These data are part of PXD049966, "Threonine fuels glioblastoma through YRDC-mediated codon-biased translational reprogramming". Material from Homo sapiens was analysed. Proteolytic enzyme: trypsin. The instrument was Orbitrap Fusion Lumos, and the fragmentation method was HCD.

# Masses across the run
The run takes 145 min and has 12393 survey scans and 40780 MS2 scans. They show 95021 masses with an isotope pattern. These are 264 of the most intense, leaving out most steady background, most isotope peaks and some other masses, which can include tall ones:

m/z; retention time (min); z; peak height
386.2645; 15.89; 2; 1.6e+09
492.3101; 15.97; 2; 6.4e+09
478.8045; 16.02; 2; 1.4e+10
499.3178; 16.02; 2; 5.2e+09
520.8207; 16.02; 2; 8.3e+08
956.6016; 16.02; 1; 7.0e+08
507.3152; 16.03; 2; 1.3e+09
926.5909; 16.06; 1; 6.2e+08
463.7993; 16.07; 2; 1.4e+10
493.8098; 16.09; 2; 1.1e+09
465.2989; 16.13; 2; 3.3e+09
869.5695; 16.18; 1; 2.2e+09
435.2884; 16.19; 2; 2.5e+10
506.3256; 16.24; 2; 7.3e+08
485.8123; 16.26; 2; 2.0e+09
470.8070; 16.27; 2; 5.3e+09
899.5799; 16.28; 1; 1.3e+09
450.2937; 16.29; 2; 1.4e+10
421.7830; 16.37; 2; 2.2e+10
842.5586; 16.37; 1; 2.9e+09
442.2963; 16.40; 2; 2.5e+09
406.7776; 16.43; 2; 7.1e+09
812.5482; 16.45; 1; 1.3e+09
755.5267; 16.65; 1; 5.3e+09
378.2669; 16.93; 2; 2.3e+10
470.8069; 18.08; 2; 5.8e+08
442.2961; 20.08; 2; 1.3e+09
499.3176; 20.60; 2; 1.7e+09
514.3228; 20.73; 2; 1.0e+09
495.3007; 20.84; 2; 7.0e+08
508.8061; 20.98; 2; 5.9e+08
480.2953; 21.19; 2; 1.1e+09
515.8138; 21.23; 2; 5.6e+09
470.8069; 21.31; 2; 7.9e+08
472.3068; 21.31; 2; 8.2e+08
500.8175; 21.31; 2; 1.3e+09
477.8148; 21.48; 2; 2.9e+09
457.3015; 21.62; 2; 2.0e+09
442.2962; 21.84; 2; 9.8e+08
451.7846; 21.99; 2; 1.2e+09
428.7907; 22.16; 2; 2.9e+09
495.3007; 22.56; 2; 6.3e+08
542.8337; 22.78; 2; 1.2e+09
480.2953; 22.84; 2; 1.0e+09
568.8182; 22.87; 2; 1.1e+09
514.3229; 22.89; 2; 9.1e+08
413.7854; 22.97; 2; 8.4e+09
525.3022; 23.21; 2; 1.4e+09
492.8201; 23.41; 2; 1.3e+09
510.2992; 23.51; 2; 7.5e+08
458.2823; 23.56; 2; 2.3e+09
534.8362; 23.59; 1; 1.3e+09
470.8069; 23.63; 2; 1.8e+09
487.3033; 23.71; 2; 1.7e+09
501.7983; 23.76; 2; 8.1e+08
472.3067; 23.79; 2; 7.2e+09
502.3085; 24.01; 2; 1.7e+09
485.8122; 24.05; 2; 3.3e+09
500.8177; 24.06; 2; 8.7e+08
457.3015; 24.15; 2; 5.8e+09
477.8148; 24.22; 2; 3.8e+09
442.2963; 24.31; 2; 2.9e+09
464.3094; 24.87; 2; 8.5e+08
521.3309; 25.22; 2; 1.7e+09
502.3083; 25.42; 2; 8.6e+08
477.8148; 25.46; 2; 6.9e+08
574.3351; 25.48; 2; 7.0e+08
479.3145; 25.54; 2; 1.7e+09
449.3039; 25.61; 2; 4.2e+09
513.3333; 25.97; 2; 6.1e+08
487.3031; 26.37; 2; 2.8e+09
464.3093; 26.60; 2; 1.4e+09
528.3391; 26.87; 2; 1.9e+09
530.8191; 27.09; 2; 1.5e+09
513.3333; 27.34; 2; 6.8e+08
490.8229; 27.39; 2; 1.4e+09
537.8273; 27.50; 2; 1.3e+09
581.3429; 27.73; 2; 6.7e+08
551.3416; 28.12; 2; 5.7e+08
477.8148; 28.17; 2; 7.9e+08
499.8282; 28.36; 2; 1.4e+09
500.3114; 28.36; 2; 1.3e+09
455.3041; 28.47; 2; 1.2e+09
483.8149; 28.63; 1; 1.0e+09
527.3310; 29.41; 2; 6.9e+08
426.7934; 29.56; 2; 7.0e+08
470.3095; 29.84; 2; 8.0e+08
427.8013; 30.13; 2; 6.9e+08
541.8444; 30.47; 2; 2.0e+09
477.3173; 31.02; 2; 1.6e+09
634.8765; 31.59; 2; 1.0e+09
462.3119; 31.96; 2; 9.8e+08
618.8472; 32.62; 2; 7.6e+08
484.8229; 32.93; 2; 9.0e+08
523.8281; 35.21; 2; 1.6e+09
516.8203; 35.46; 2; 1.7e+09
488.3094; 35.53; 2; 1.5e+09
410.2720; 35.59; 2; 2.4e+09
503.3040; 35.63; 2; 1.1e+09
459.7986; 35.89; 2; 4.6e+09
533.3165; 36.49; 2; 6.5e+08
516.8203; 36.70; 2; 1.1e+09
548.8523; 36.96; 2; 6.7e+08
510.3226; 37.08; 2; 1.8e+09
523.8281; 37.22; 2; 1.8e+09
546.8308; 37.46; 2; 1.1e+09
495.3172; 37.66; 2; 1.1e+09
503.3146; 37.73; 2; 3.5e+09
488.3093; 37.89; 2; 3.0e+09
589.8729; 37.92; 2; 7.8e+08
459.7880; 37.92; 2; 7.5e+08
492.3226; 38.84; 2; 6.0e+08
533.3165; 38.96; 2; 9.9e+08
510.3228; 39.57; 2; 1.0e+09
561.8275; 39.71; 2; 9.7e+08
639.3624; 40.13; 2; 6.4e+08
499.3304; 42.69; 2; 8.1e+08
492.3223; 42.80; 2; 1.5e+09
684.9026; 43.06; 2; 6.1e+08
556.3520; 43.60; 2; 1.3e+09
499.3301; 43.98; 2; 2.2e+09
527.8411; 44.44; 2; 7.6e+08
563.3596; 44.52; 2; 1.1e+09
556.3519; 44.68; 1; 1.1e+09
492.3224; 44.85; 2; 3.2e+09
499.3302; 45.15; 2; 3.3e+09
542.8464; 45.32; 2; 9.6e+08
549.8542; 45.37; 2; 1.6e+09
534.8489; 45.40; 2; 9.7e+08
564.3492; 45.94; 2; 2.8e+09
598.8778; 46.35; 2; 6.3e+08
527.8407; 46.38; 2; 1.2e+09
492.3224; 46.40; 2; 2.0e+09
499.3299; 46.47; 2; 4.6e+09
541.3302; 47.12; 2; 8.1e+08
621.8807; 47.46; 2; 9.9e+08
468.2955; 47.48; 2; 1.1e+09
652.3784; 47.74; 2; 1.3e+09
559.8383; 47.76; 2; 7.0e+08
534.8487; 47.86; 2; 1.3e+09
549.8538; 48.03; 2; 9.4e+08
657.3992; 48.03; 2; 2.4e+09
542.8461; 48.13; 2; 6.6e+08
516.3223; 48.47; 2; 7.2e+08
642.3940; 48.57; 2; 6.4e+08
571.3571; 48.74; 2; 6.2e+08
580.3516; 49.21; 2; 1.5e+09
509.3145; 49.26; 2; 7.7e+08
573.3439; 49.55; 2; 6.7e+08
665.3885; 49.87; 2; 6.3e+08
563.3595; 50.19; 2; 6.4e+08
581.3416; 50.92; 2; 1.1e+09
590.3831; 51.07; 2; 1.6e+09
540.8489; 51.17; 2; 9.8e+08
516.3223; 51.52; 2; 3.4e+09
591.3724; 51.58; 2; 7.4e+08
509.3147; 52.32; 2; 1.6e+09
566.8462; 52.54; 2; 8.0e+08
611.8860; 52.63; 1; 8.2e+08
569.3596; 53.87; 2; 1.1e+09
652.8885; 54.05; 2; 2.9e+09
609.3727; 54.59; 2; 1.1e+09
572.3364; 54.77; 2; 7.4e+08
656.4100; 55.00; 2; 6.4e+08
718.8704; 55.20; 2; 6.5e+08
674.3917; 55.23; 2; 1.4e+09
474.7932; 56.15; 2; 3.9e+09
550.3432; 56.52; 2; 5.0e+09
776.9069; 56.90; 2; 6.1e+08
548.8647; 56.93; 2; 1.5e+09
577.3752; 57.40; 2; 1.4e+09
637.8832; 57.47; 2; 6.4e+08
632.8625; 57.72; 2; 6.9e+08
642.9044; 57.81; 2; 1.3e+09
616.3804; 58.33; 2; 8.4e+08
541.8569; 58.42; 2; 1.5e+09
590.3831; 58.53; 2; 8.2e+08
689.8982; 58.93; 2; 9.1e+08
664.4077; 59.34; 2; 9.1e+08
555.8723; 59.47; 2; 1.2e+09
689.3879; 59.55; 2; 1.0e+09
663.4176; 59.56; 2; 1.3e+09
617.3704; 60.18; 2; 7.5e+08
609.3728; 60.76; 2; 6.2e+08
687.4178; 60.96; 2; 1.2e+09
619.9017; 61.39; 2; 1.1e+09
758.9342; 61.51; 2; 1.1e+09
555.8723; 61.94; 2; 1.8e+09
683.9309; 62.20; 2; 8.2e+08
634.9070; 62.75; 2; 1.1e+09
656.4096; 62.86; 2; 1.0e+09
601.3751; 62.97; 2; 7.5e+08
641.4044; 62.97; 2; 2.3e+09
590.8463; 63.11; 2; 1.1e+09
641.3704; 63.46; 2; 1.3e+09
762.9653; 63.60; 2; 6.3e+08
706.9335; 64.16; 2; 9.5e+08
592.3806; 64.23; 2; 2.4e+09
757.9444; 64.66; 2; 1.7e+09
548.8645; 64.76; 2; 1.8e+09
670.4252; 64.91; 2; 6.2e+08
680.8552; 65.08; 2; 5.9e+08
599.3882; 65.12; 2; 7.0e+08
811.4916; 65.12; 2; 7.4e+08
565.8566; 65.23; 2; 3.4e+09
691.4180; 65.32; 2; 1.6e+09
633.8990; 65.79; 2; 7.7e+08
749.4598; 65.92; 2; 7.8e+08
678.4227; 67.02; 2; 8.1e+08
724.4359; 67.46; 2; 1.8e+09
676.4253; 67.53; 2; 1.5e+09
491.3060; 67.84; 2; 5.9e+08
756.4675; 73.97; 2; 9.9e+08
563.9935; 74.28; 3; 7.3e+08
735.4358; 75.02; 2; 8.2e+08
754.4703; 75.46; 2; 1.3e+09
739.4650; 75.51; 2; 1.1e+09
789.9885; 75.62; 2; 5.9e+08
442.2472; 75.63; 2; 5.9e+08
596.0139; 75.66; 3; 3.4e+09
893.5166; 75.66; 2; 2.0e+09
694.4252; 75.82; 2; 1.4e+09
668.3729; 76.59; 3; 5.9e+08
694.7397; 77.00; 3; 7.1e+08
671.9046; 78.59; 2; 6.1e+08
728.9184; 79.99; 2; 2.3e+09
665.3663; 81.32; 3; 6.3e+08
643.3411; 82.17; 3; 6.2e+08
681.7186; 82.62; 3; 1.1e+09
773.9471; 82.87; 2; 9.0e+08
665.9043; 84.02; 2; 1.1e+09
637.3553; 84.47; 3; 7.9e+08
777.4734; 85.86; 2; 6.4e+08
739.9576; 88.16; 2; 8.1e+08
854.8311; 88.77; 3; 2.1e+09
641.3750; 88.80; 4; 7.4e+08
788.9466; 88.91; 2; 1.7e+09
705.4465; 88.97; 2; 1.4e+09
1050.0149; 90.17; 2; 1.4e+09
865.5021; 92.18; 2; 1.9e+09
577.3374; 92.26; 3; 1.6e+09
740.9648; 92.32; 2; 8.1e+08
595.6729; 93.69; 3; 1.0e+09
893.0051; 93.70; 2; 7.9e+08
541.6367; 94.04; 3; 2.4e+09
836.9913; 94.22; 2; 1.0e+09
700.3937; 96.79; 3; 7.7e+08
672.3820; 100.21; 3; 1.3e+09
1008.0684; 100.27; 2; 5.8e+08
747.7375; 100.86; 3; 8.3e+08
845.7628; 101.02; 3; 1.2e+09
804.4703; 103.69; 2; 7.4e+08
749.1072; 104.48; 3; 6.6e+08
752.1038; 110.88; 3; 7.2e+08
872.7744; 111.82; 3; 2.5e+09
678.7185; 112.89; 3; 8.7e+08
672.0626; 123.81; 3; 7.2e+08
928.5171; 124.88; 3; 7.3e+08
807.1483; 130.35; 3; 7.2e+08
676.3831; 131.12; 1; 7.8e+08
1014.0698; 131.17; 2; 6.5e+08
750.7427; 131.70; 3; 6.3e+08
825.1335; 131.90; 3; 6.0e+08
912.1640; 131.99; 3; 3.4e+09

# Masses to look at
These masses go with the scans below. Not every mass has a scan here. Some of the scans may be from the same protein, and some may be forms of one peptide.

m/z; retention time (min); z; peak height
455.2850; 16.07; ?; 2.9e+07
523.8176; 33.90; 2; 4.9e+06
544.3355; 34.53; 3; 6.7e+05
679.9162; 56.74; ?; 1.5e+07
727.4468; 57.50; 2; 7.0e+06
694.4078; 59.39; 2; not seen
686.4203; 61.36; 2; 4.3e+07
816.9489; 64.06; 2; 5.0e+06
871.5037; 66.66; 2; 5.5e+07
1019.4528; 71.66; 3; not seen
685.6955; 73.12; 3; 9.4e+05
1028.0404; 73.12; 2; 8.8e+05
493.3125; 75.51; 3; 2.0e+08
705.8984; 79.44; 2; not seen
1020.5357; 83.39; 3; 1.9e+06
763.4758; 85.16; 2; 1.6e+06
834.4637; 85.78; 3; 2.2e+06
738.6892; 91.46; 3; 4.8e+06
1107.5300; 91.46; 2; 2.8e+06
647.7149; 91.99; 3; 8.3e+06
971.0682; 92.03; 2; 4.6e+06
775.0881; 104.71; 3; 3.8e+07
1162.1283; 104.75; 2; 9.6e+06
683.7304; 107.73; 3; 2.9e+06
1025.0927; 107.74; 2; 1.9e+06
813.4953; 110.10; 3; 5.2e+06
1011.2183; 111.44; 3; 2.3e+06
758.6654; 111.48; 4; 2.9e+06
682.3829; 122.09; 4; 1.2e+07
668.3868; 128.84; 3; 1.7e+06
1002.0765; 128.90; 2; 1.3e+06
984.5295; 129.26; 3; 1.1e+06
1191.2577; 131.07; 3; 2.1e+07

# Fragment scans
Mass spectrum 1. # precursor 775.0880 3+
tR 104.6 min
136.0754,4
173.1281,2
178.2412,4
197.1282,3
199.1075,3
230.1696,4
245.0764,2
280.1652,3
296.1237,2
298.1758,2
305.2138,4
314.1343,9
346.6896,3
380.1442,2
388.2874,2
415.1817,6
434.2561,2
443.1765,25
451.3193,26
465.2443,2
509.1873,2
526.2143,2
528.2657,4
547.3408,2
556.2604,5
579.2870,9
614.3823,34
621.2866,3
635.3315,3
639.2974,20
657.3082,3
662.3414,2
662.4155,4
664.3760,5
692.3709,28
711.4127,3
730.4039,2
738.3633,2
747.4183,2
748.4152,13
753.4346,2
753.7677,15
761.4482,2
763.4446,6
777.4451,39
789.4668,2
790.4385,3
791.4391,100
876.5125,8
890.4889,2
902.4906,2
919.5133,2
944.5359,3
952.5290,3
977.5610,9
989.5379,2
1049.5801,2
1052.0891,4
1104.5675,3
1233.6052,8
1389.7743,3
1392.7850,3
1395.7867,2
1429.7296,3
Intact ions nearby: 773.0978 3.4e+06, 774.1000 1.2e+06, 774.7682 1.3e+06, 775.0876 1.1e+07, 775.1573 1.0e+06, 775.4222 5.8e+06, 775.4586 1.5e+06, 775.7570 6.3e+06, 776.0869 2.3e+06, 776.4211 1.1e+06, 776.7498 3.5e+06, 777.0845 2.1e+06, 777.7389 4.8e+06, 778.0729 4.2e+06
Possible sequences:
1. (+304.21)-C(+57.02)NLVPTDEITVYYK(+304.21) [99%]
Peak annotations: 451.3193 y1+; 614.3823 y2+; 777.4451 y3+; 876.5125 y4+; 977.5610 y5+; 465.2443 b1+; 579.2870 b2+; 692.3709 b3+; 791.4391 b4+; 989.5379 b6+; 1104.5675 b7+; 1233.6052 b8+; 1429.7296 b10-H2O+; 664.3760 a3+; 763.4446 a4+; 197.1282 internal VP; 199.1075 internal PT; 245.0764 internal DE; 280.1652 internal VPT-H2O; 296.1237 internal PTD-H2O; 298.1758 internal VPT; 314.1343 internal PTD; 443.1765 internal PTDE; 556.2604 internal PTDEI; 657.3082 internal PTDEIT; 136.0754 Y immonium; 305.2138 tag ion

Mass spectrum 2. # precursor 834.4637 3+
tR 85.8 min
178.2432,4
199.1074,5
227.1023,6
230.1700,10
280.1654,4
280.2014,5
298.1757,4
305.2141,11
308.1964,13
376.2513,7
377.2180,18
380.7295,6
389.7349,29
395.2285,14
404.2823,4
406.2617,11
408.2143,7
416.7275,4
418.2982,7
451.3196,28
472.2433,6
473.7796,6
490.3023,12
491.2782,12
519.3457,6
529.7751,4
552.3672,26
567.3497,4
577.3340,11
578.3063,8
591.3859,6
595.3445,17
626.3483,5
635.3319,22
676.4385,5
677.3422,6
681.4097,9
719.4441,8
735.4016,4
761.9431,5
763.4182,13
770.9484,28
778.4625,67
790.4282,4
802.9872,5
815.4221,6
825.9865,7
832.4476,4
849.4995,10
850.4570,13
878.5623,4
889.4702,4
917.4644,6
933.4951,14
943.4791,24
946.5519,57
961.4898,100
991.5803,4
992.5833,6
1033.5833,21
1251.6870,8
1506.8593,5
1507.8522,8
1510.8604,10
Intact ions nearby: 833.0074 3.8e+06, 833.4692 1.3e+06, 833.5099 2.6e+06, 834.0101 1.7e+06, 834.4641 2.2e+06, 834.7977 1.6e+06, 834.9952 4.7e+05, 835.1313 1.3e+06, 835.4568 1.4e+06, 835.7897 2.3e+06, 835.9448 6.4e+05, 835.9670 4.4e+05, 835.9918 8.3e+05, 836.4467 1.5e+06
Possible sequences:
1. (+304.21)-ADSGPTQPPLSLSPAPETK(+304.21) [99%]
Peak annotations: 451.3196 y1+; 552.3672 y2+; 681.4097 y3+; 778.4625 y4+; 389.7349 y4++; 849.4995 y5+; 946.5519 y6+; 473.7796 y6++; 1033.5833 y7+; 770.9484 y12++; 376.2513 b1+; 491.2782 b2+; 578.3063 b3+; 635.3319 b4+; 961.4898 b7+; 380.7295 y4-H2O++; 761.9431 y12-H2O++; 815.4221 b6-H2O+; 943.4791 b7-H2O+; 933.4951 a7+; 199.1074 internal PT; 227.1023 internal PE; 280.1654 internal PLS-H2O; 298.1757 internal PLS; 308.1964 internal PPL; 395.2285 internal PPLS; 595.3445 internal PPLSLS; 305.2141 tag ion

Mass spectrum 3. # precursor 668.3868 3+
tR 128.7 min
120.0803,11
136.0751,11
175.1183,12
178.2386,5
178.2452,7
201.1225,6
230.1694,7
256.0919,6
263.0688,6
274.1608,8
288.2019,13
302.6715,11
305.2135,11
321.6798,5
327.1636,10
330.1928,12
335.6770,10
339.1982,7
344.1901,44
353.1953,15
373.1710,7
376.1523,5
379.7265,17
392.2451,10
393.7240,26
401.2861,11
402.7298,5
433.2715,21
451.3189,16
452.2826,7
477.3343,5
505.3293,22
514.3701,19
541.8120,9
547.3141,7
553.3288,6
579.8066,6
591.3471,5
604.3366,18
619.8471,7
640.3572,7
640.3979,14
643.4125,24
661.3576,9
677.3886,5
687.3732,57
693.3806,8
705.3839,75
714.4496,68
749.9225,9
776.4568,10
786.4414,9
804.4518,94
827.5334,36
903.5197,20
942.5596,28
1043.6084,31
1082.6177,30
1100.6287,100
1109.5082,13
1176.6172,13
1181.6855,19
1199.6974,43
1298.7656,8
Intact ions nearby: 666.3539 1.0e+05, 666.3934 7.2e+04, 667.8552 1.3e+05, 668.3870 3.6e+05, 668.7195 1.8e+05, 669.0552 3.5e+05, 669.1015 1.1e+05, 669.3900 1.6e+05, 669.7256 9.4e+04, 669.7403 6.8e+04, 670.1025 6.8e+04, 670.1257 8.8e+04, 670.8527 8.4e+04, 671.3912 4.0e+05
Possible sequences:
1. (+304.21)-QNGTVVGTDIAELLLR [99%]
Peak annotations: 175.1183 y1+; 288.2019 y2+; 401.2861 y3+; 514.3701 y4+; 643.4125 y5+; 714.4496 y6+; 827.5334 y7+; 942.5596 y8+; 1043.6084 y9+; 1100.6287 y10+; 1199.6974 y11+; 1298.7656 y12+; 433.2715 b1+; 547.3141 b2+; 604.3366 b3+; 705.3839 b4+; 804.4518 b5+; 903.5197 b6+; 1176.6172 b9+; 1082.6177 y10-H2O+; 541.8120 y10-H2O++; 1181.6855 y11-H2O+; 591.3471 y11-H2O++; 687.3732 b4-H2O+; 786.4414 b5-H2O+; 677.3886 a4+; 776.4568 a5+; 201.1225 internal TV; 373.1710 internal VGTD; 305.2135 tag ion

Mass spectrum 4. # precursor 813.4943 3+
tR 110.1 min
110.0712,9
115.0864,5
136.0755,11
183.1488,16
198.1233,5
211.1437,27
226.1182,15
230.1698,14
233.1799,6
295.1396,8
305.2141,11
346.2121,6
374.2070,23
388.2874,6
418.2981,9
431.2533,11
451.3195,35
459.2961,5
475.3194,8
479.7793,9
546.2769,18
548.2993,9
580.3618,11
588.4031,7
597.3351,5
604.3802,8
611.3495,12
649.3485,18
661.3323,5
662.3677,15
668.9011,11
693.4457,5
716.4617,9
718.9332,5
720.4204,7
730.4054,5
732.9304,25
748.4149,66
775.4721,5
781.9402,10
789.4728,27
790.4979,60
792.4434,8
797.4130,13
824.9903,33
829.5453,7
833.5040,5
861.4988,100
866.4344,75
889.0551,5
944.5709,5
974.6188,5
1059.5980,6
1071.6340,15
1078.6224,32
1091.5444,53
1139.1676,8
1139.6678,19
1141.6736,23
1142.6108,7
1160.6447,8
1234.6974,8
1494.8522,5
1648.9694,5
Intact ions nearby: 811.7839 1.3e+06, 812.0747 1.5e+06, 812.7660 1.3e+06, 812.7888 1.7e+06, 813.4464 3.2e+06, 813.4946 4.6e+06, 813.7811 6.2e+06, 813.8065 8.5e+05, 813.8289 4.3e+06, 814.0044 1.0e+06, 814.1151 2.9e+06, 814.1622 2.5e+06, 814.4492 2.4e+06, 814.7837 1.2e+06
Possible sequences:
1. (+304.21)-LEDLK(+304.21)EQLAPLEK(+304.21) [99%]
Peak annotations: 451.3195 y1+; 580.3618 y2+; 693.4457 y3+; 790.4979 y4+; 974.6188 y6+; 889.0551 y10++; 418.2981 b1+; 662.3677 b3+; 604.3802 b5++; 668.9011 b6++; 732.9304 b7++; 789.4728 b8++; 1648.9694 b9+; 824.9903 b9++; 305.2141 tag ion

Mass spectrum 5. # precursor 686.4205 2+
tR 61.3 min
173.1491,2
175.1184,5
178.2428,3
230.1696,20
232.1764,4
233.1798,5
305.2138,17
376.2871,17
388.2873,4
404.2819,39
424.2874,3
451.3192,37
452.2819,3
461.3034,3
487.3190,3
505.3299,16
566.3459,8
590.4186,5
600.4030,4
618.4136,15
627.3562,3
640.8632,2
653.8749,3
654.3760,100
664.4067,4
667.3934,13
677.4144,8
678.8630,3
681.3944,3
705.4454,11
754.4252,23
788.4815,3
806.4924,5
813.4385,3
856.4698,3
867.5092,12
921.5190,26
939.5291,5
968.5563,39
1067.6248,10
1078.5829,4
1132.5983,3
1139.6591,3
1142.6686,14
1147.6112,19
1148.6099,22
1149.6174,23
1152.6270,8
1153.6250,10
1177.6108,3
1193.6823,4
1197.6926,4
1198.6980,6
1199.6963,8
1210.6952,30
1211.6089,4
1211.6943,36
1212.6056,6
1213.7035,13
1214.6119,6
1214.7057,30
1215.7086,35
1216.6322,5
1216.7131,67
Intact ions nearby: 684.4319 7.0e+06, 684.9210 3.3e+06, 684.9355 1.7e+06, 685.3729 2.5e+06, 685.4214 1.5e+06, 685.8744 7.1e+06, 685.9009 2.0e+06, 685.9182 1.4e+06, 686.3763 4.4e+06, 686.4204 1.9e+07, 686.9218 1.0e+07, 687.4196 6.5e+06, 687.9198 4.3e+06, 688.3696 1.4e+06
Possible sequences:
1. (+304.21)-VTLSTDK(+304.21) [99%]
Peak annotations: 451.3192 y1+; 566.3459 y2+; 667.3934 y3+; 754.4252 y4+; 867.5092 y5+; 968.5563 y6+; 404.2819 b1+; 505.3299 b2+; 618.4136 b3+; 705.4454 b4+; 806.4924 b5+; 921.5190 b6+; 487.3190 b2-H2O+; 600.4030 b3-H2O+; 788.4815 b5-H2O+; 376.2871 a1+; 590.4186 a3+; 677.4144 precursor-H2O++; 305.2138 tag ion

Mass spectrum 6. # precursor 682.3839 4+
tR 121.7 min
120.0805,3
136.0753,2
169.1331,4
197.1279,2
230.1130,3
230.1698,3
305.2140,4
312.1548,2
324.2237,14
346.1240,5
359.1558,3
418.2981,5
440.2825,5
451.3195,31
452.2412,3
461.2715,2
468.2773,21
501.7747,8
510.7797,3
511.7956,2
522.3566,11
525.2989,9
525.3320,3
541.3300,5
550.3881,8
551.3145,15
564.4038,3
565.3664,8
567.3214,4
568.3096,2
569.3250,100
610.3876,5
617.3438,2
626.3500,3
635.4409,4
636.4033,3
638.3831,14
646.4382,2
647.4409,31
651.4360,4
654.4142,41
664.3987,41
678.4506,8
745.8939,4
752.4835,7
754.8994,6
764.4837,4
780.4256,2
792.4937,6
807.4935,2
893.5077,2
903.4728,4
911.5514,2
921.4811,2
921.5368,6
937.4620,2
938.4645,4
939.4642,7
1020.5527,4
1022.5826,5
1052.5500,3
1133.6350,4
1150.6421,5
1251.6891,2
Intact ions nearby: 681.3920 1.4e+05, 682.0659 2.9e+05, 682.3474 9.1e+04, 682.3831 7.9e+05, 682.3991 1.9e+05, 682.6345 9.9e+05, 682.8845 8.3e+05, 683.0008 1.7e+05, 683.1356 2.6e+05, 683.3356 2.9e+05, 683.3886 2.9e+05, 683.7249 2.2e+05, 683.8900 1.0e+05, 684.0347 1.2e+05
Possible sequences:
1. (+304.21)-LFLNETQTQEITEDIPVK(+304.21) [99%]
Peak annotations: 451.3195 y1+; 550.3881 y2+; 647.4409 y3+; 324.2237 y3++; 418.2981 b1+; 565.3664 b2+; 678.4506 b3+; 792.4937 b4+; 921.5368 b5+; 1022.5826 b6+; 1150.6421 b7+; 1251.6891 b8+; 780.4256 y11-NH3++; 346.1240 internal TED; 359.1558 internal ETQ; 120.0805 F immonium; 305.2140 tag ion

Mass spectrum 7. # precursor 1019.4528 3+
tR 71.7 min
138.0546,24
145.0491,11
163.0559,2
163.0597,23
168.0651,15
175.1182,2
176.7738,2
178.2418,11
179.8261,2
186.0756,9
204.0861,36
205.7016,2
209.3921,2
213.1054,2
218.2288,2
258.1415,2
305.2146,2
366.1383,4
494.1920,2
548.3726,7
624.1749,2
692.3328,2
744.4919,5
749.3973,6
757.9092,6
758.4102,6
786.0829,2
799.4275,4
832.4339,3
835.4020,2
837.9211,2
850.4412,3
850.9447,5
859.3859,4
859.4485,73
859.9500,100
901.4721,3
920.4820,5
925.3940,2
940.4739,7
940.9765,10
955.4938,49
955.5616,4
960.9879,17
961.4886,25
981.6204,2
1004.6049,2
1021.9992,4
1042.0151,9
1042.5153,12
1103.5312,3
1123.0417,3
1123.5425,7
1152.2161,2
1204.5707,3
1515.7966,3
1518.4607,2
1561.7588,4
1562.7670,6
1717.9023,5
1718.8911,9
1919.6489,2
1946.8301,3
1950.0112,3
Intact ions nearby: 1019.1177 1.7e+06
Possible sequences: none found

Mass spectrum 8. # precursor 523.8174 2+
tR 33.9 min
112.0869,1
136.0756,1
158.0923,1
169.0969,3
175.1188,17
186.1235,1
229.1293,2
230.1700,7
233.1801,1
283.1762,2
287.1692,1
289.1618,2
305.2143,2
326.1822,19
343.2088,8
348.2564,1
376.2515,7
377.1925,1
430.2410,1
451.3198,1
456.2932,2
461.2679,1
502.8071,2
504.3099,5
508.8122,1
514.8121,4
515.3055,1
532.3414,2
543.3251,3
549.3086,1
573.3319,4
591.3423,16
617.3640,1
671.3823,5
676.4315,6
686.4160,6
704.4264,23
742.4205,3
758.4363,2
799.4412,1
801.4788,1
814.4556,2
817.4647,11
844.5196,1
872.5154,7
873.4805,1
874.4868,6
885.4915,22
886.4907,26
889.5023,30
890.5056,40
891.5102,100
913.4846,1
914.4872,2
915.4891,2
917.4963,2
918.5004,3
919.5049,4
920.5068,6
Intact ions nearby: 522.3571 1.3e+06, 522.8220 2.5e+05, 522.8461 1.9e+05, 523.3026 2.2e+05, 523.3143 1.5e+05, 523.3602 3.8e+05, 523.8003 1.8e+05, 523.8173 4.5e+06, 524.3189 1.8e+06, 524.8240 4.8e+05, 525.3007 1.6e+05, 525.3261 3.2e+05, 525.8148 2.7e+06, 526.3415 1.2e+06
Possible sequences:
1. (+304.21)-AQSIPAR [99%]
Peak annotations: 175.1188 y1+; 343.2088 y3+; 456.2932 y4+; 543.3251 y5+; 671.3823 y6+; 376.2515 b1+; 504.3099 b2+; 591.3423 b3+; 704.4264 b4+; 801.4788 b5+; 872.5154 b6+; 158.0923 y1-NH3+; 229.1293 y2-NH3+; 326.1822 y3-NH3+; 573.3319 b3-H2O+; 686.4160 b4-H2O+; 348.2564 a1+; 676.4315 a4+; 844.5196 a6+; 514.8121 precursor-H2O++; 515.3055 precursor-NH3++; 112.0869 R-NH3 immonium; 305.2143 tag ion

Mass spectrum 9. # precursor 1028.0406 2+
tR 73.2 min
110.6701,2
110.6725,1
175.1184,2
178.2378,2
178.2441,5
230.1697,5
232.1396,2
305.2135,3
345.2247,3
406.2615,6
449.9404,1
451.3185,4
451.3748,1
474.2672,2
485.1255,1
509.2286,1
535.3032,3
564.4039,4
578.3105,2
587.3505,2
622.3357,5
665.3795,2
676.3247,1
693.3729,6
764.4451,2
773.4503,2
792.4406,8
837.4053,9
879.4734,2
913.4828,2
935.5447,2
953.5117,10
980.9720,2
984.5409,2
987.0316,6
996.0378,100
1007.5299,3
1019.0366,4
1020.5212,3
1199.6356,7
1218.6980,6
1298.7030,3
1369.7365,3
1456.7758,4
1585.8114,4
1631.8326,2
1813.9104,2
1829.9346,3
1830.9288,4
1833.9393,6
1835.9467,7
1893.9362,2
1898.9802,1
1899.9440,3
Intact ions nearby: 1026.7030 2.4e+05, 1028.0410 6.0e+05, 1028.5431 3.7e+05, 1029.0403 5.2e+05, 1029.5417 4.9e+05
Possible sequences:
1. (+304.21)-TESAVSQM(+15.99)QSVIELGR [99%]
Peak annotations: 175.1184 y1+; 232.1396 y2+; 345.2247 y3+; 474.2672 y4+; 587.3505 y5+; 773.4503 y7+; 406.2615 b1+; 535.3032 b2+; 622.3357 b3+; 693.3729 b4+; 792.4406 b5+; 879.4734 b6+; 1007.5299 b7+; 984.5409 y9-CH4SO+; 1199.6356 y11-CH4SO+; 1298.7030 y12-CH4SO+; 1369.7365 y13-CH4SO+; 1456.7758 y14-CH4SO+; 1585.8114 y15-CH4SO+; 665.3795 a4+; 764.4451 a5+; 996.0378 precursor-CH4SO++; 1019.0366 precursor-H2O++; 305.2135 tag ion

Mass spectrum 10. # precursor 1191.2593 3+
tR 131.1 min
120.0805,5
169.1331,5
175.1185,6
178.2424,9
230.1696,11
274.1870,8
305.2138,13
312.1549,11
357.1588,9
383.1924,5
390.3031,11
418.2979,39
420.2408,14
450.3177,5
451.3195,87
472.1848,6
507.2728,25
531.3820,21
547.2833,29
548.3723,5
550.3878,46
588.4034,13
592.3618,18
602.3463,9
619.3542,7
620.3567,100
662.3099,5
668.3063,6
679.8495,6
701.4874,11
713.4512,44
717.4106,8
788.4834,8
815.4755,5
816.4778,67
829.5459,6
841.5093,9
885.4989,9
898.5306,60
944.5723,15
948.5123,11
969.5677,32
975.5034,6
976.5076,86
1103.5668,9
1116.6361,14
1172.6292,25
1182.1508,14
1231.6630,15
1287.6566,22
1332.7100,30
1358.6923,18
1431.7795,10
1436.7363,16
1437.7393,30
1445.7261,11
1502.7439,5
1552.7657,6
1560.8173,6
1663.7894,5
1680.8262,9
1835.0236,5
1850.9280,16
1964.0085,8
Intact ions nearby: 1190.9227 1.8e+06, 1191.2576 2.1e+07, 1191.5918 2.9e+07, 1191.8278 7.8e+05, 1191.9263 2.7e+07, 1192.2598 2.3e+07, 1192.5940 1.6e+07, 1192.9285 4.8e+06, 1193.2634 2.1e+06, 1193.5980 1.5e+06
Possible sequences:
1. (+304.21)-DSLPVC(+57.02)PVDASGC(+57.02)FTTEVTDFAGQYVK(+304.21) [99%]
Peak annotations: 451.3195 y1+; 550.3878 y2+; 713.4512 y3+; 841.5093 y4+; 898.5306 y5+; 969.5677 y6+; 1116.6361 y7+; 1231.6630 y8+; 1332.7100 y9+; 1431.7795 y10+; 1560.8173 y11+; 420.2408 b1+; 507.2728 b2+; 620.3567 b3+; 717.4106 b4+; 816.4778 b5+; 976.5076 b6+; 1172.6292 b8+; 1287.6566 b9+; 1358.6923 b10+; 1445.7261 b11+; 1502.7439 b12+; 602.3463 b3-H2O+; 592.3618 a3+; 788.4834 a5+; 948.5123 a6+; 312.1549 internal PVD; 357.1588 internal PVC(+57.02); 383.1924 internal PVDA; 472.1848 internal C(+57.02)PVD; 668.3063 internal PVC(+57.02)PVD; 120.0805 F immonium; 305.2138 tag ion

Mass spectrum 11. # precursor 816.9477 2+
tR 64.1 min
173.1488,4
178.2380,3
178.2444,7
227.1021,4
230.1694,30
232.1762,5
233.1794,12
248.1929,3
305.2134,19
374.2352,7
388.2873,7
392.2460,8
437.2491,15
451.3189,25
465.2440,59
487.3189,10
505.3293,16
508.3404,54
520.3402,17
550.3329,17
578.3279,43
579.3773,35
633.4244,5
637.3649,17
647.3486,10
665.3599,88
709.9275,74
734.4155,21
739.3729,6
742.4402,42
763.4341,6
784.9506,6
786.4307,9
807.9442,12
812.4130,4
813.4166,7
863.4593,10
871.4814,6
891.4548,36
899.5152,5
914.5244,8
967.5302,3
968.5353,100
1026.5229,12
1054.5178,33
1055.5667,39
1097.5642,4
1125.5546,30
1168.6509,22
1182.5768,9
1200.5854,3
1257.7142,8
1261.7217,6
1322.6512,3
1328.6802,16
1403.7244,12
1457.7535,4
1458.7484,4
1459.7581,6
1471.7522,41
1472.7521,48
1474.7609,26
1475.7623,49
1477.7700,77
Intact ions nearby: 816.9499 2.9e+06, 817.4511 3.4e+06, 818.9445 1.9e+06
Possible sequences:
1. (+304.21)-C(+57.02)LSPEYAGK(+304.21) [99%]
Peak annotations: 451.3189 y1+; 508.3404 y2+; 579.3773 y3+; 742.4402 y4+; 871.4814 y5+; 968.5353 y6+; 1055.5667 y7+; 1168.6509 y8+; 465.2440 b1+; 578.3279 b2+; 665.3599 b3+; 891.4548 b5+; 1054.5178 b6+; 1125.5546 b7+; 1182.5768 b8+; 647.3486 b3-H2O+; 437.2491 a1+; 550.3329 a2+; 637.3649 a3+; 863.4593 a5+; 1026.5229 a6+; 1097.5642 a7+; 807.9442 precursor-H2O++; 227.1021 internal PE; 305.2134 tag ion

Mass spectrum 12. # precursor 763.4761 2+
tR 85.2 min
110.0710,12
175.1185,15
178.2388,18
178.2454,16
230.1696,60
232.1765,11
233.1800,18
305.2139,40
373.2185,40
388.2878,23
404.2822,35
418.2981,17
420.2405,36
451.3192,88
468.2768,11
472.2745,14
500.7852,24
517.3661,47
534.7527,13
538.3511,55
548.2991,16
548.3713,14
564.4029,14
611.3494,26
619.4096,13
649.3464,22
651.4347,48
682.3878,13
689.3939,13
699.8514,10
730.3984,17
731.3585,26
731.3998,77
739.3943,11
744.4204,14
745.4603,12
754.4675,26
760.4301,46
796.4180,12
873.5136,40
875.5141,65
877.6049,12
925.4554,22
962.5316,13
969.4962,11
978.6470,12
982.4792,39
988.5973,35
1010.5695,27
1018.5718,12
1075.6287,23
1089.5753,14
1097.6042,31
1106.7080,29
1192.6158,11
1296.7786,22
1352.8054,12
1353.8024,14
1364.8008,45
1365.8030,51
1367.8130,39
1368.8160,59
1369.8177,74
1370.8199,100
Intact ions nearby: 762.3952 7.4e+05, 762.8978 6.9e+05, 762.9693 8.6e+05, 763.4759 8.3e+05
Possible sequences:
1. (+304.21)-DGATLILSK(+304.21) [99%]
Peak annotations: 451.3192 y1+; 538.3511 y2+; 651.4347 y3+; 877.6049 y5+; 978.6470 y6+; 1106.7080 y8+; 420.2405 b1+; 548.2991 b3+; 649.3464 b4+; 875.5141 b6+; 988.5973 b7+; 1075.6287 b8+; 744.4204 b5-H2O+; 754.4675 precursor-H2O++; 305.2139 tag ion

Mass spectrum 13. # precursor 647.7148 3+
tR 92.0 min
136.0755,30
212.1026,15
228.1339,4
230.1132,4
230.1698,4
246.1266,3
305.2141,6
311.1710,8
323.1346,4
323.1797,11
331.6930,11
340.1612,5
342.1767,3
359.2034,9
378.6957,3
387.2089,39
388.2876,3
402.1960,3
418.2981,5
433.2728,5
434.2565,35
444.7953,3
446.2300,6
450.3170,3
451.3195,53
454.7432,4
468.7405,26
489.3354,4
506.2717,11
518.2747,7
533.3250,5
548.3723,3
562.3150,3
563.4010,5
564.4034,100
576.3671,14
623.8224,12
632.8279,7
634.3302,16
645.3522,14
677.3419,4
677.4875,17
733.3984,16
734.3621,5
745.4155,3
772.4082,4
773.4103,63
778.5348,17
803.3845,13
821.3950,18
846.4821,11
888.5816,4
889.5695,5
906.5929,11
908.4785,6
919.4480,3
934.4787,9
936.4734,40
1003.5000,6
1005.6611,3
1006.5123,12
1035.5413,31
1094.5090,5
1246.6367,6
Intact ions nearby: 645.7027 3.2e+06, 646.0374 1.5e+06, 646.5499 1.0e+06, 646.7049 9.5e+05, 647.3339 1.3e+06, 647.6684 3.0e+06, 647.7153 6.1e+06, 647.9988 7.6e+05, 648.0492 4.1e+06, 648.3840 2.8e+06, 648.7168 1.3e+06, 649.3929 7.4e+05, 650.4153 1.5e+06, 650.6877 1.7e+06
Possible sequences:
1. (+304.21)-EPNQYVQTILK(+304.21) [99%]
Peak annotations: 451.3195 y1+; 564.4034 y2+; 677.4875 y3+; 778.5348 y4+; 906.5929 y5+; 1005.6611 y6+; 434.2565 b1+; 645.3522 b3+; 773.4103 b4+; 936.4734 b5+; 1035.5413 b6+; 888.5816 y5-H2O+; 889.5695 y5-NH3+; 444.7953 y5-H2O++; 919.4480 b5-NH3+; 1246.6367 b8-H2O+; 745.4155 a4+; 908.4785 a5+; 212.1026 internal PN; 228.1339 internal VQ; 230.1132 internal QT; 340.1612 internal PNQ; 136.0755 Y immonium; 305.2141 tag ion

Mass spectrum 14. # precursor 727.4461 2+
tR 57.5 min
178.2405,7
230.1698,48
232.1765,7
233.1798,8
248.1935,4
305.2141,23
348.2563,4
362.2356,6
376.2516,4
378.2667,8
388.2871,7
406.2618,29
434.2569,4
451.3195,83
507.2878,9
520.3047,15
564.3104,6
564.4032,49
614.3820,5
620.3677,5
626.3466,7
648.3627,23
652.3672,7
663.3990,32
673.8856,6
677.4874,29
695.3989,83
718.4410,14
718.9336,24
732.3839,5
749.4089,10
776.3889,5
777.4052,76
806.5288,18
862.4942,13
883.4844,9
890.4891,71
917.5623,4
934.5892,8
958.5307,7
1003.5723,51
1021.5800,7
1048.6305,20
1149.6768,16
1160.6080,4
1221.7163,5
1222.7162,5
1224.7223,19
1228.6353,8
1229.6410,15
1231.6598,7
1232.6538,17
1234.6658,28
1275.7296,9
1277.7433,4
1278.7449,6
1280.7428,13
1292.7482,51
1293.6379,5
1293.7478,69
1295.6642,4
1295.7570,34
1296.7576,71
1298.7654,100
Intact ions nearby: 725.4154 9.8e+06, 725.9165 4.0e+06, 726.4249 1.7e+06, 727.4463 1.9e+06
Possible sequences:
1. (+304.21)-TNQEILK(+304.21) [99%]
Peak annotations: 451.3195 y1+; 564.4032 y2+; 677.4874 y3+; 806.5288 y4+; 934.5892 y5+; 1048.6305 y6+; 406.2618 b1+; 520.3047 b2+; 648.3627 b3+; 777.4052 b4+; 890.4891 b5+; 1003.5723 b6+; 917.5623 y5-NH3+; 378.2667 a1+; 620.3677 a3+; 749.4089 a4+; 862.4942 a5+; 718.4410 precursor-H2O++; 718.9336 precursor-NH3++; 305.2141 tag ion

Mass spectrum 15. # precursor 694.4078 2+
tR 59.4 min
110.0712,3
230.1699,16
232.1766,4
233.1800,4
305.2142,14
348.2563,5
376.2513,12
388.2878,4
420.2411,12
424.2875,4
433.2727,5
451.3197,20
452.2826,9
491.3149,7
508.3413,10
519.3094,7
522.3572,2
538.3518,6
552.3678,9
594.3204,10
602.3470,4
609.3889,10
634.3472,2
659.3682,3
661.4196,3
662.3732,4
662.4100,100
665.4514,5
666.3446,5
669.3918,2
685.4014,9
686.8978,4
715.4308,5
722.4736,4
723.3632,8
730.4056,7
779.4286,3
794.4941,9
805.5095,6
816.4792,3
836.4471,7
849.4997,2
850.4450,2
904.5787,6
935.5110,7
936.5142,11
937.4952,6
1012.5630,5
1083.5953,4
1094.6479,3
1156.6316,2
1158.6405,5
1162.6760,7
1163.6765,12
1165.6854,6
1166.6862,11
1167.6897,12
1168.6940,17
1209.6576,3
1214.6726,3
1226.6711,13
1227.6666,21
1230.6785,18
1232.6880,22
Possible sequences:
1. (+304.21)-DVM(+15.99)ITGK(+304.21) [99%]
Peak annotations: 451.3197 y1+; 508.3413 y2+; 609.3889 y3+; 722.4736 y4+; 420.2411 b1+; 519.3094 b2+; 666.3446 b3+; 779.4286 b4+; 937.4952 b6+; 805.5095 y5-CH4SO+; 904.5787 y6-CH4SO+; 602.3470 b3-CH4SO+; 715.4308 b4-CH4SO+; 816.4792 b5-CH4SO+; 491.3149 a2+; 662.4100 precursor-CH4SO++; 685.4014 precursor-H2O++; 305.2142 tag ion

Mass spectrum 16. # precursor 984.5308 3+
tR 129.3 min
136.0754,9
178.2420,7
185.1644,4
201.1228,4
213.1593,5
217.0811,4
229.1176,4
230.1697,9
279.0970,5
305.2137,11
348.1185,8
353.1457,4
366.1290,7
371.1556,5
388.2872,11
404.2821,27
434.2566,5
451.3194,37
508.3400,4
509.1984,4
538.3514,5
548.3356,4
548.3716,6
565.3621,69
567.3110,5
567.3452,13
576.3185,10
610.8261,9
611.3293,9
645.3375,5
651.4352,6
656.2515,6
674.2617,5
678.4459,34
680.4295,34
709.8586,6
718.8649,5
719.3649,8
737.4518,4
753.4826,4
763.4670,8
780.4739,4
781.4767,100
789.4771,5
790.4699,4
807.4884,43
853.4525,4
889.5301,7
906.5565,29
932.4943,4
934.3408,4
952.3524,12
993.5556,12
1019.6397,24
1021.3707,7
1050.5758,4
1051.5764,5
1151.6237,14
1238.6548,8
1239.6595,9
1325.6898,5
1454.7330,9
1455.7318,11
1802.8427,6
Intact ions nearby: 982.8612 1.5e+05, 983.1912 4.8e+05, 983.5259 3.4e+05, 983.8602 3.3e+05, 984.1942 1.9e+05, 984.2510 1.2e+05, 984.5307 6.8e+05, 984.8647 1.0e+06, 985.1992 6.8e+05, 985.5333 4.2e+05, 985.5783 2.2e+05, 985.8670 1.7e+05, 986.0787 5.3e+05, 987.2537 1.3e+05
Possible sequences:
1. (+304.21)-VYLTPDGTSSEYDSILVEINK(+304.21) [99%]
Peak annotations: 451.3194 y1+; 565.3621 y2+; 678.4459 y3+; 807.4884 y4+; 906.5565 y5+; 1019.6397 y6+; 404.2821 b1+; 567.3452 b2+; 680.4295 b3+; 781.4767 b4+; 993.5556 b6+; 1050.5758 b7+; 1151.6237 b8+; 1238.6548 b9+; 1325.6898 b10+; 1454.7330 b11+; 548.3356 y2-NH3+; 789.4771 y4-H2O+; 889.5301 y5-NH3+; 763.4670 b4-H2O+; 753.4826 a4+; 185.1644 internal LV-CO; 201.1228 internal SI; 213.1593 internal LV; 217.0811 internal SE; 229.1176 internal VE; 279.0970 internal YD; 348.1185 internal YDS-H2O; 366.1290 internal YDS; 371.1556 internal TPDG; 136.0754 Y immonium; 305.2137 tag ion; 1051.5764 b7+ iso1; 1239.6595 b9+ iso1; 1455.7318 b11+ iso1

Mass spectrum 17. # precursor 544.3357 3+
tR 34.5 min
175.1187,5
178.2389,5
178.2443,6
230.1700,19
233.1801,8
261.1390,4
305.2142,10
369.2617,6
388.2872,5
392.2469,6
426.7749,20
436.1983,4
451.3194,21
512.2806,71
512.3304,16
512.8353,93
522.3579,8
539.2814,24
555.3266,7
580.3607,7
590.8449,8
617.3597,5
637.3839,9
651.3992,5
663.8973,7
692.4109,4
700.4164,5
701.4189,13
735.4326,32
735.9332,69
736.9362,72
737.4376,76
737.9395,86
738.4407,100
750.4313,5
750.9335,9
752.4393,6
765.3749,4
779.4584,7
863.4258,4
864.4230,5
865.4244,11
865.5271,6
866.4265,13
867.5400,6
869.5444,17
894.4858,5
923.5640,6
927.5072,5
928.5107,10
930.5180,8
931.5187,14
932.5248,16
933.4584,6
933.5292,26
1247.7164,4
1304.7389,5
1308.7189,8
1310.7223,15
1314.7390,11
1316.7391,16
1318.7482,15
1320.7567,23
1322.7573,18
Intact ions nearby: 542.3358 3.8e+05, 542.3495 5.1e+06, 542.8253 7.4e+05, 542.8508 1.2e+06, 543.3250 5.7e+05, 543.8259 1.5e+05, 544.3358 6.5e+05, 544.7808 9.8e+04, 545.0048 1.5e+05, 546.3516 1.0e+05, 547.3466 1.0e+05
Possible sequences:
1. (+304.21)-DK(+304.21)AADAK(+304.21) [45%]
2. (+304.21)-K(+304.21)AEGDAK(+304.21) [25%]
3. something unlisted [30%]
The fragments do not clearly separate these candidates.
Peak annotations for the first candidate: 451.3194 y1+; 522.3579 y2+; 637.3839 y3+; 779.4584 y5+; 426.7749 b2++; 555.3266 b5++; 590.8449 b6++; 392.2469 a1+; 305.2142 tag ion

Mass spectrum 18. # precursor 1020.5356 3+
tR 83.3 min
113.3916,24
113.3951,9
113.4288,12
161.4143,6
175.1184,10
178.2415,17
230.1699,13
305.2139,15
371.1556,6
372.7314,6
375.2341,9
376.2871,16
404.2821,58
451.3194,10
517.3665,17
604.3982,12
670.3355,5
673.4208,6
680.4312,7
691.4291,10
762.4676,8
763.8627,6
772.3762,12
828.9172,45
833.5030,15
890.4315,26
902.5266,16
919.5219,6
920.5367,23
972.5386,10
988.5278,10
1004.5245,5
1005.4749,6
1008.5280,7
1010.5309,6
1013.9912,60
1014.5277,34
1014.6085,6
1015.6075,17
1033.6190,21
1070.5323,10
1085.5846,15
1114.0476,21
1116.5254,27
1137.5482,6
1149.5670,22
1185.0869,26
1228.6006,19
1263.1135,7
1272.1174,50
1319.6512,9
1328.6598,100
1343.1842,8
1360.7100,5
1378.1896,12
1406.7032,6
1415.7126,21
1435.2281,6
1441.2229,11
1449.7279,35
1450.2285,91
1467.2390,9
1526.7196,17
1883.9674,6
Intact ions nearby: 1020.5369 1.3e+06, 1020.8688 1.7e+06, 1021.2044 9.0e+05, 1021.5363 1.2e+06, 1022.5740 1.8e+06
Possible sequences:
1. (+304.21)-VLSSAASLPGSELPSSRPEGSQGGELSR [99%]
Peak annotations: 175.1184 y1+; 375.2341 y3+; 890.4315 y9+; 1116.5254 y11+; 772.3762 y15++; 828.9172 y16++; 1013.9912 y20++; 1070.5323 y21++; 1114.0476 y22++; 1149.5670 y23++; 1185.0869 y24++; 1228.6006 y25++; 1272.1174 y26++; 1328.6598 y27++; 404.2821 b1+; 517.3665 b2+; 604.3982 b3+; 691.4291 b4+; 762.4676 b5+; 833.5030 b6+; 920.5367 b7+; 1033.6190 b8+; 972.5386 b17++; 1085.5846 b19++; 1343.1842 b25++; 1526.7196 y15-NH3+; 763.8627 y15-NH3++; 1005.4749 y20-NH3++; 1263.1135 y26-H2O++; 1319.6512 y27-H2O++; 673.4208 b4-H2O+; 902.5266 b7-H2O+; 1015.6075 b8-H2O+; 376.2871 a1+; 1014.5277 precursor-H2O+++; 371.1556 internal PGSE; 305.2139 tag ion

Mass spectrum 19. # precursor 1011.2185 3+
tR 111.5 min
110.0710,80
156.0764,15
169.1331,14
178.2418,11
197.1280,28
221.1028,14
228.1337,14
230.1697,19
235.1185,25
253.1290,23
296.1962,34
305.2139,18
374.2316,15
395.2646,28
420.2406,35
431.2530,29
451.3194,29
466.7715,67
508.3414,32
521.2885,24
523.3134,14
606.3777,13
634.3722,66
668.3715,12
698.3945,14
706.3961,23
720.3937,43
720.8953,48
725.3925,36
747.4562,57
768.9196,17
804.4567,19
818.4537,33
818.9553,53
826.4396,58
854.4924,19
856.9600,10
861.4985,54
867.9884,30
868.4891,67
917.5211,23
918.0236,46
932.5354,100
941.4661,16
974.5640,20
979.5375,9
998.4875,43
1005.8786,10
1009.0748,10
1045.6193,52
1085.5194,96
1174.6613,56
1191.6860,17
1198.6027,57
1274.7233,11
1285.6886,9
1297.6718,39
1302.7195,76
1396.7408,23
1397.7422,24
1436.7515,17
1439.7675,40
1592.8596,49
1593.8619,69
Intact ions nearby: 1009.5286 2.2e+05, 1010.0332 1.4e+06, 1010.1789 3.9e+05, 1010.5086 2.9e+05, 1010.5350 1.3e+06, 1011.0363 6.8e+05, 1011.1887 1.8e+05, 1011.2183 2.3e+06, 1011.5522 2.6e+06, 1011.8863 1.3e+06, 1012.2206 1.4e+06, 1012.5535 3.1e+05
Possible sequences:
1. (+304.21)-DTILNAIEQHPVVVISGDTGC(+57.02)GK(+304.21) [99%]
Peak annotations: 451.3194 y1+; 508.3414 y2+; 668.3715 y3+; 725.3925 y4+; 826.4396 y5+; 941.4661 y6+; 998.4875 y7+; 1085.5194 y8+; 1198.6027 y9+; 1297.6718 y10+; 1396.7408 y11+; 1592.8596 y13+; 420.2406 b1+; 521.2885 b2+; 634.3722 b3+; 747.4562 b4+; 861.4985 b5+; 932.5354 b6+; 1045.6193 b7+; 1174.6613 b8+; 1302.7195 b9+; 1439.7675 b10+; 720.3937 b10++; 768.9196 b11++; 818.4537 b12++; 867.9884 b13++; 917.5211 b14++; 1285.6886 b9-NH3+; 1009.0748 b16-NH3++; 606.3777 a3+; 1274.7233 a9+; 169.1331 internal PV-CO; 197.1280 internal PV; 228.1337 internal LN; 235.1185 internal HP; 296.1962 internal PVV; 395.2646 internal PVVV; 110.0710 H immonium; 305.2139 tag ion; 720.8953 b10++ iso1; 818.9553 b12++ iso1; 918.0236 b14++ iso1; 1397.7422 y11+ iso1; 1593.8619 y13+ iso1

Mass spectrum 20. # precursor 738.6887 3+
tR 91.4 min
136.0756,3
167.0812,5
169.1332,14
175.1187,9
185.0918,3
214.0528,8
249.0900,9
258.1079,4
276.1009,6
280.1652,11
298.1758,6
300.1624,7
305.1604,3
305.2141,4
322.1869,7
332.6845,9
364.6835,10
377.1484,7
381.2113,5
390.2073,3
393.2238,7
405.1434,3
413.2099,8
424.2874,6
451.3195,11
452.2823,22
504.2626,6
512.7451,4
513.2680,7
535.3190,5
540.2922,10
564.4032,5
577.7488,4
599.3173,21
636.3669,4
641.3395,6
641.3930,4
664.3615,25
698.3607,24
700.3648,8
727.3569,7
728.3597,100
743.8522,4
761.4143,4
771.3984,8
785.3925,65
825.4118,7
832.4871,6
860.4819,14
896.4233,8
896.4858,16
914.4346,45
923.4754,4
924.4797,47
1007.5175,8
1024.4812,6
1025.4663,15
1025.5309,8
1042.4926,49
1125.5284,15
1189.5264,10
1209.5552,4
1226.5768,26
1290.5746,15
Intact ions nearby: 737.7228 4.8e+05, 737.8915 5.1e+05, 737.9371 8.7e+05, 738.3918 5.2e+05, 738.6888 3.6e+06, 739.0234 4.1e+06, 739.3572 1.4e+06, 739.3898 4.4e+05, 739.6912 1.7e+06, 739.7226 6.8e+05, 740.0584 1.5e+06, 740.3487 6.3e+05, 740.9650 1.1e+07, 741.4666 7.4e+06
Possible sequences:
1. (+304.21)-FM(+15.99)EPVTM(+15.99)QESGTFAFR [99%]
Peak annotations: 175.1187 y1+; 322.1869 y2+; 393.2238 y3+; 540.2922 y4+; 641.3395 y5+; 698.3607 y6+; 785.3925 y7+; 914.4346 y8+; 1042.4926 y9+; 1189.5264 y10+; 1290.5746 y11+; 743.8522 y13++; 452.2823 b1+; 599.3173 b2+; 728.3597 b3+; 825.4118 b4+; 924.4797 b5+; 1025.5309 b6+; 305.1604 y2-NH3+; 896.4233 y8-H2O+; 1024.4812 y9-H2O+; 1025.4663 y9-NH3+; 512.7451 y9-H2O++; 1125.5284 y10-CH4SO+; 1226.5768 y11-CH4SO+; 535.3190 b2-CH4SO+; 664.3615 b3-CH4SO+; 761.4143 b4-CH4SO+; 860.4819 b5-CH4SO+; 1007.5175 b6-H2O+; 424.2874 a1+; 700.3648 a3+; 896.4858 a5+; 249.0900 internal TM(+15.99); 258.1079 internal QE; 276.1009 internal M(+15.99)Q; 280.1652 internal PVT-H2O; 298.1758 internal PVT; 377.1484 internal TM(+15.99)Q; 405.1434 internal M(+15.99)QE; 305.2141 tag ion

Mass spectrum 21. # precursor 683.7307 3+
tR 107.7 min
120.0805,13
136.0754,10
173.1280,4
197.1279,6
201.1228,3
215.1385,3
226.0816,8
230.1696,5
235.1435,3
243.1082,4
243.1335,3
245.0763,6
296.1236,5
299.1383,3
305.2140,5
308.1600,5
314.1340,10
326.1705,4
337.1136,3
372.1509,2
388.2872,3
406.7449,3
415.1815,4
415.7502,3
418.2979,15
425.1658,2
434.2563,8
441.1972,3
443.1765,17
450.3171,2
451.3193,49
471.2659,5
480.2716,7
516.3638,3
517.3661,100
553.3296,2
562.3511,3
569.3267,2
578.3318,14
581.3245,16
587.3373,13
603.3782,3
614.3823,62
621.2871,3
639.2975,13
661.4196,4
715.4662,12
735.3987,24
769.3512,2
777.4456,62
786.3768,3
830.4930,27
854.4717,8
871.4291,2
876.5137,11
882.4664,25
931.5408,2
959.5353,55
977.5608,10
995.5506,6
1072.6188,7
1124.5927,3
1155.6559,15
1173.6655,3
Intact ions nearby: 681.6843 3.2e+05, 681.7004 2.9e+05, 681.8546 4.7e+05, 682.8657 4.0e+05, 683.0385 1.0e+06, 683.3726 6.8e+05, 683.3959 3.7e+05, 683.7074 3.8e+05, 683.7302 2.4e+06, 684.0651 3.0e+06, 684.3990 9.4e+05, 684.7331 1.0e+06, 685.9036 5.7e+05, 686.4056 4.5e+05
Against scan 1, the neutral mass is about 274.07 Da lighter. Recurring here: scan 1's y1+, y2+, y3+, y4+ and y5+. Shifted by that mass: that scan's b3+ to 418.2979 (b1+ here), b4+ to 517.3661 (b2+ here), b6+ to 715.4662 (b4+ here), b7+ to 830.4930 (b5+ here), b8+ to 959.5353 (b6+ here).
Possible sequences:
1. (+304.21)-LVPTDEITVYYK(+304.21) [99%]
Peak annotations: 451.3193 y1+; 614.3823 y2+; 777.4456 y3+; 876.5137 y4+; 977.5608 y5+; 418.2979 b1+; 517.3661 b2+; 715.4662 b4+; 830.4930 b5+; 959.5353 b6+; 1072.6188 b7+; 1173.6655 b8+; 1155.6559 b8-H2O+; 931.5408 a6+; 173.1280 internal TV-CO; 197.1279 internal VP; 201.1228 internal TV; 215.1385 internal IT; 243.1335 internal EI; 245.0763 internal DE; 296.1236 internal PTD-H2O; 314.1340 internal PTD; 443.1765 internal PTDE; 136.0754 Y immonium; 305.2140 tag ion

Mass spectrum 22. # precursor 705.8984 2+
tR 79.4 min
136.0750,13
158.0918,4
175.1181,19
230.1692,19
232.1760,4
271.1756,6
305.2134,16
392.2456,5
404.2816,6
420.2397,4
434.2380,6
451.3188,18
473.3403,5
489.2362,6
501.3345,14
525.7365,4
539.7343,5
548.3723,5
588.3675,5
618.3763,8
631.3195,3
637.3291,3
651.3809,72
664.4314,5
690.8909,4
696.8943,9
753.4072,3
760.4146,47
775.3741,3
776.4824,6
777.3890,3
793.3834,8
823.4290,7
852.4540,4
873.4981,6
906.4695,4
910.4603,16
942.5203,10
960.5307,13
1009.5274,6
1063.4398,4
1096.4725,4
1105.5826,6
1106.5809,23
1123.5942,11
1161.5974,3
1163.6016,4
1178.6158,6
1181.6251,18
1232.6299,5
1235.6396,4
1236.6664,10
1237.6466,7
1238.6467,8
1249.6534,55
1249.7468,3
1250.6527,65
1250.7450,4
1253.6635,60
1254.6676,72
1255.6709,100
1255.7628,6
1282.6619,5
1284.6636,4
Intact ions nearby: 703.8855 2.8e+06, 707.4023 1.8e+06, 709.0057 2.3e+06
Possible sequences:
1. (+304.21)-PVSGDLSYLR [99%]
Peak annotations: 175.1181 y1+; 651.3809 y5+; 823.4290 y7+; 910.4603 y8+; 1009.5274 y9+; 501.3345 b2+; 588.3675 b3+; 760.4146 b5+; 873.4981 b6+; 960.5307 b7+; 1123.5942 b8+; 1236.6664 b9+; 158.0918 y1-NH3+; 271.1756 y2-NH3+; 434.2380 y3-NH3+; 942.5203 b7-H2O+; 1105.5826 b8-H2O+; 473.3403 a2+; 696.8943 precursor-H2O++; 136.0750 Y immonium; 305.2134 tag ion

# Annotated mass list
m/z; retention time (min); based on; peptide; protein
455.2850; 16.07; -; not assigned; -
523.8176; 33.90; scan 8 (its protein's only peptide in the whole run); (+304.21)-AQSIPAR; CFDP1 (rests on one peptide)
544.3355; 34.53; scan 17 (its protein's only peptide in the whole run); (+304.21)-DK(+304.21)AADAK(+304.21) (only a guess); CEP162, if the peptide is right (rests on one peptide)
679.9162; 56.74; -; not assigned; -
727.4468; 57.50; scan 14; (+304.21)-TNQEILK(+304.21); RALGAPB
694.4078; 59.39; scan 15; (+304.21)-DVM(+15.99)ITGK(+304.21); PLXNB2
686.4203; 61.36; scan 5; (+304.21)-VTLSTDK(+304.21); IARS1
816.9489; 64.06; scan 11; (+304.21)-C(+57.02)LSPEYAGK(+304.21); LEMD3
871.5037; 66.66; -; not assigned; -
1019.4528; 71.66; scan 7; not assigned; -
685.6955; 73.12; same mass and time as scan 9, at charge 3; (+304.21)-TESAVSQM(+15.99)QSVIELGR; IARS1
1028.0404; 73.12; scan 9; (+304.21)-TESAVSQM(+15.99)QSVIELGR; IARS1
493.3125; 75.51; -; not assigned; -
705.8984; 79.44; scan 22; (+304.21)-PVSGDLSYLR; LEMD3
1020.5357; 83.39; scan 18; (+304.21)-VLSSAASLPGSELPSSRPEGSQGGELSR; SEC16A
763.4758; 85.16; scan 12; (+304.21)-DGATLILSK(+304.21); PLXNB2
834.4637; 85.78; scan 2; (+304.21)-ADSGPTQPPLSLSPAPETK(+304.21); SEC16A
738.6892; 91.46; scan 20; (+304.21)-FM(+15.99)EPVTM(+15.99)QESGTFAFR; PLXNB2
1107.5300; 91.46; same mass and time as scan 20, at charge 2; (+304.21)-FM(+15.99)EPVTM(+15.99)QESGTFAFR; PLXNB2
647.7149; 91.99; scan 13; (+304.21)-EPNQYVQTILK(+304.21); RALGAPB
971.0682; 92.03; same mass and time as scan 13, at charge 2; (+304.21)-EPNQYVQTILK(+304.21); RALGAPB
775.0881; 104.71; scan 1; (+304.21)-C(+57.02)NLVPTDEITVYYK(+304.21); IARS1
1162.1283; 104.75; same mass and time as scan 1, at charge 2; (+304.21)-C(+57.02)NLVPTDEITVYYK(+304.21); IARS1
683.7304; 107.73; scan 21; (+304.21)-LVPTDEITVYYK(+304.21); IARS1
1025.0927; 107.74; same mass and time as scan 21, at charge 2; (+304.21)-LVPTDEITVYYK(+304.21); IARS1
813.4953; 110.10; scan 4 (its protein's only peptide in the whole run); (+304.21)-LEDLK(+304.21)EQLAPLEK(+304.21); MCU (rests on one peptide)
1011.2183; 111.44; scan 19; (+304.21)-DTILNAIEQHPVVVISGDTGC(+57.02)GK(+304.21); DHX30
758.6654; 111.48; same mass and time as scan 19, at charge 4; (+304.21)-DTILNAIEQHPVVVISGDTGC(+57.02)GK(+304.21); DHX30
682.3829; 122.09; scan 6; (+304.21)-LFLNETQTQEITEDIPVK(+304.21); IARS1
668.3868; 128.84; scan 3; (+304.21)-QNGTVVGTDIAELLLR; SEC16A
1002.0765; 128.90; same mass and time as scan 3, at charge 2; (+304.21)-QNGTVVGTDIAELLLR; SEC16A
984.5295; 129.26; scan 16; (+304.21)-VYLTPDGTSSEYDSILVEINK(+304.21); PLXNB2
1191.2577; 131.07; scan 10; (+304.21)-DSLPVC(+57.02)PVDASGC(+57.02)FTTEVTDFAGQYVK(+304.21); IARS1

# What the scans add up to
- Scans 1, 5, 6, 9, 10 and 21: 6 peptides of Isoleucine--tRNA ligase, cytoplasmic (IARS1, P41252). These scans cover residues 345-371, 818-833, 879-885, 1001-1014 and 1227-1244 of its 1262 residues.
- Scans 2, 3 and 18: 3 peptides of Protein transport protein Sec16A (SEC16A, O15027). These scans cover residues 1547-1562, 2071-2089 and 2265-2292 of its 2357 residues.
- Scans 11 and 22: 2 peptides of Inner nuclear membrane protein Man1 (LEMD3, Q9Y2U8). These scans cover residues 93-102 and 838-846 of its 911 residues.
- Scans 12, 15, 16 and 20: 4 peptides of Plexin-B2 (PLXNB2, O15031). These scans cover residues 418-438, 709-724, 1295-1301 and 1552-1560 of its 1838 residues.
- Scans 13 and 14: 2 peptides of Ral GTPase-activating protein subunit beta (RALGAPB, Q86X10). These scans cover residues 111-121 and 1174-1180 of its 1494 residues.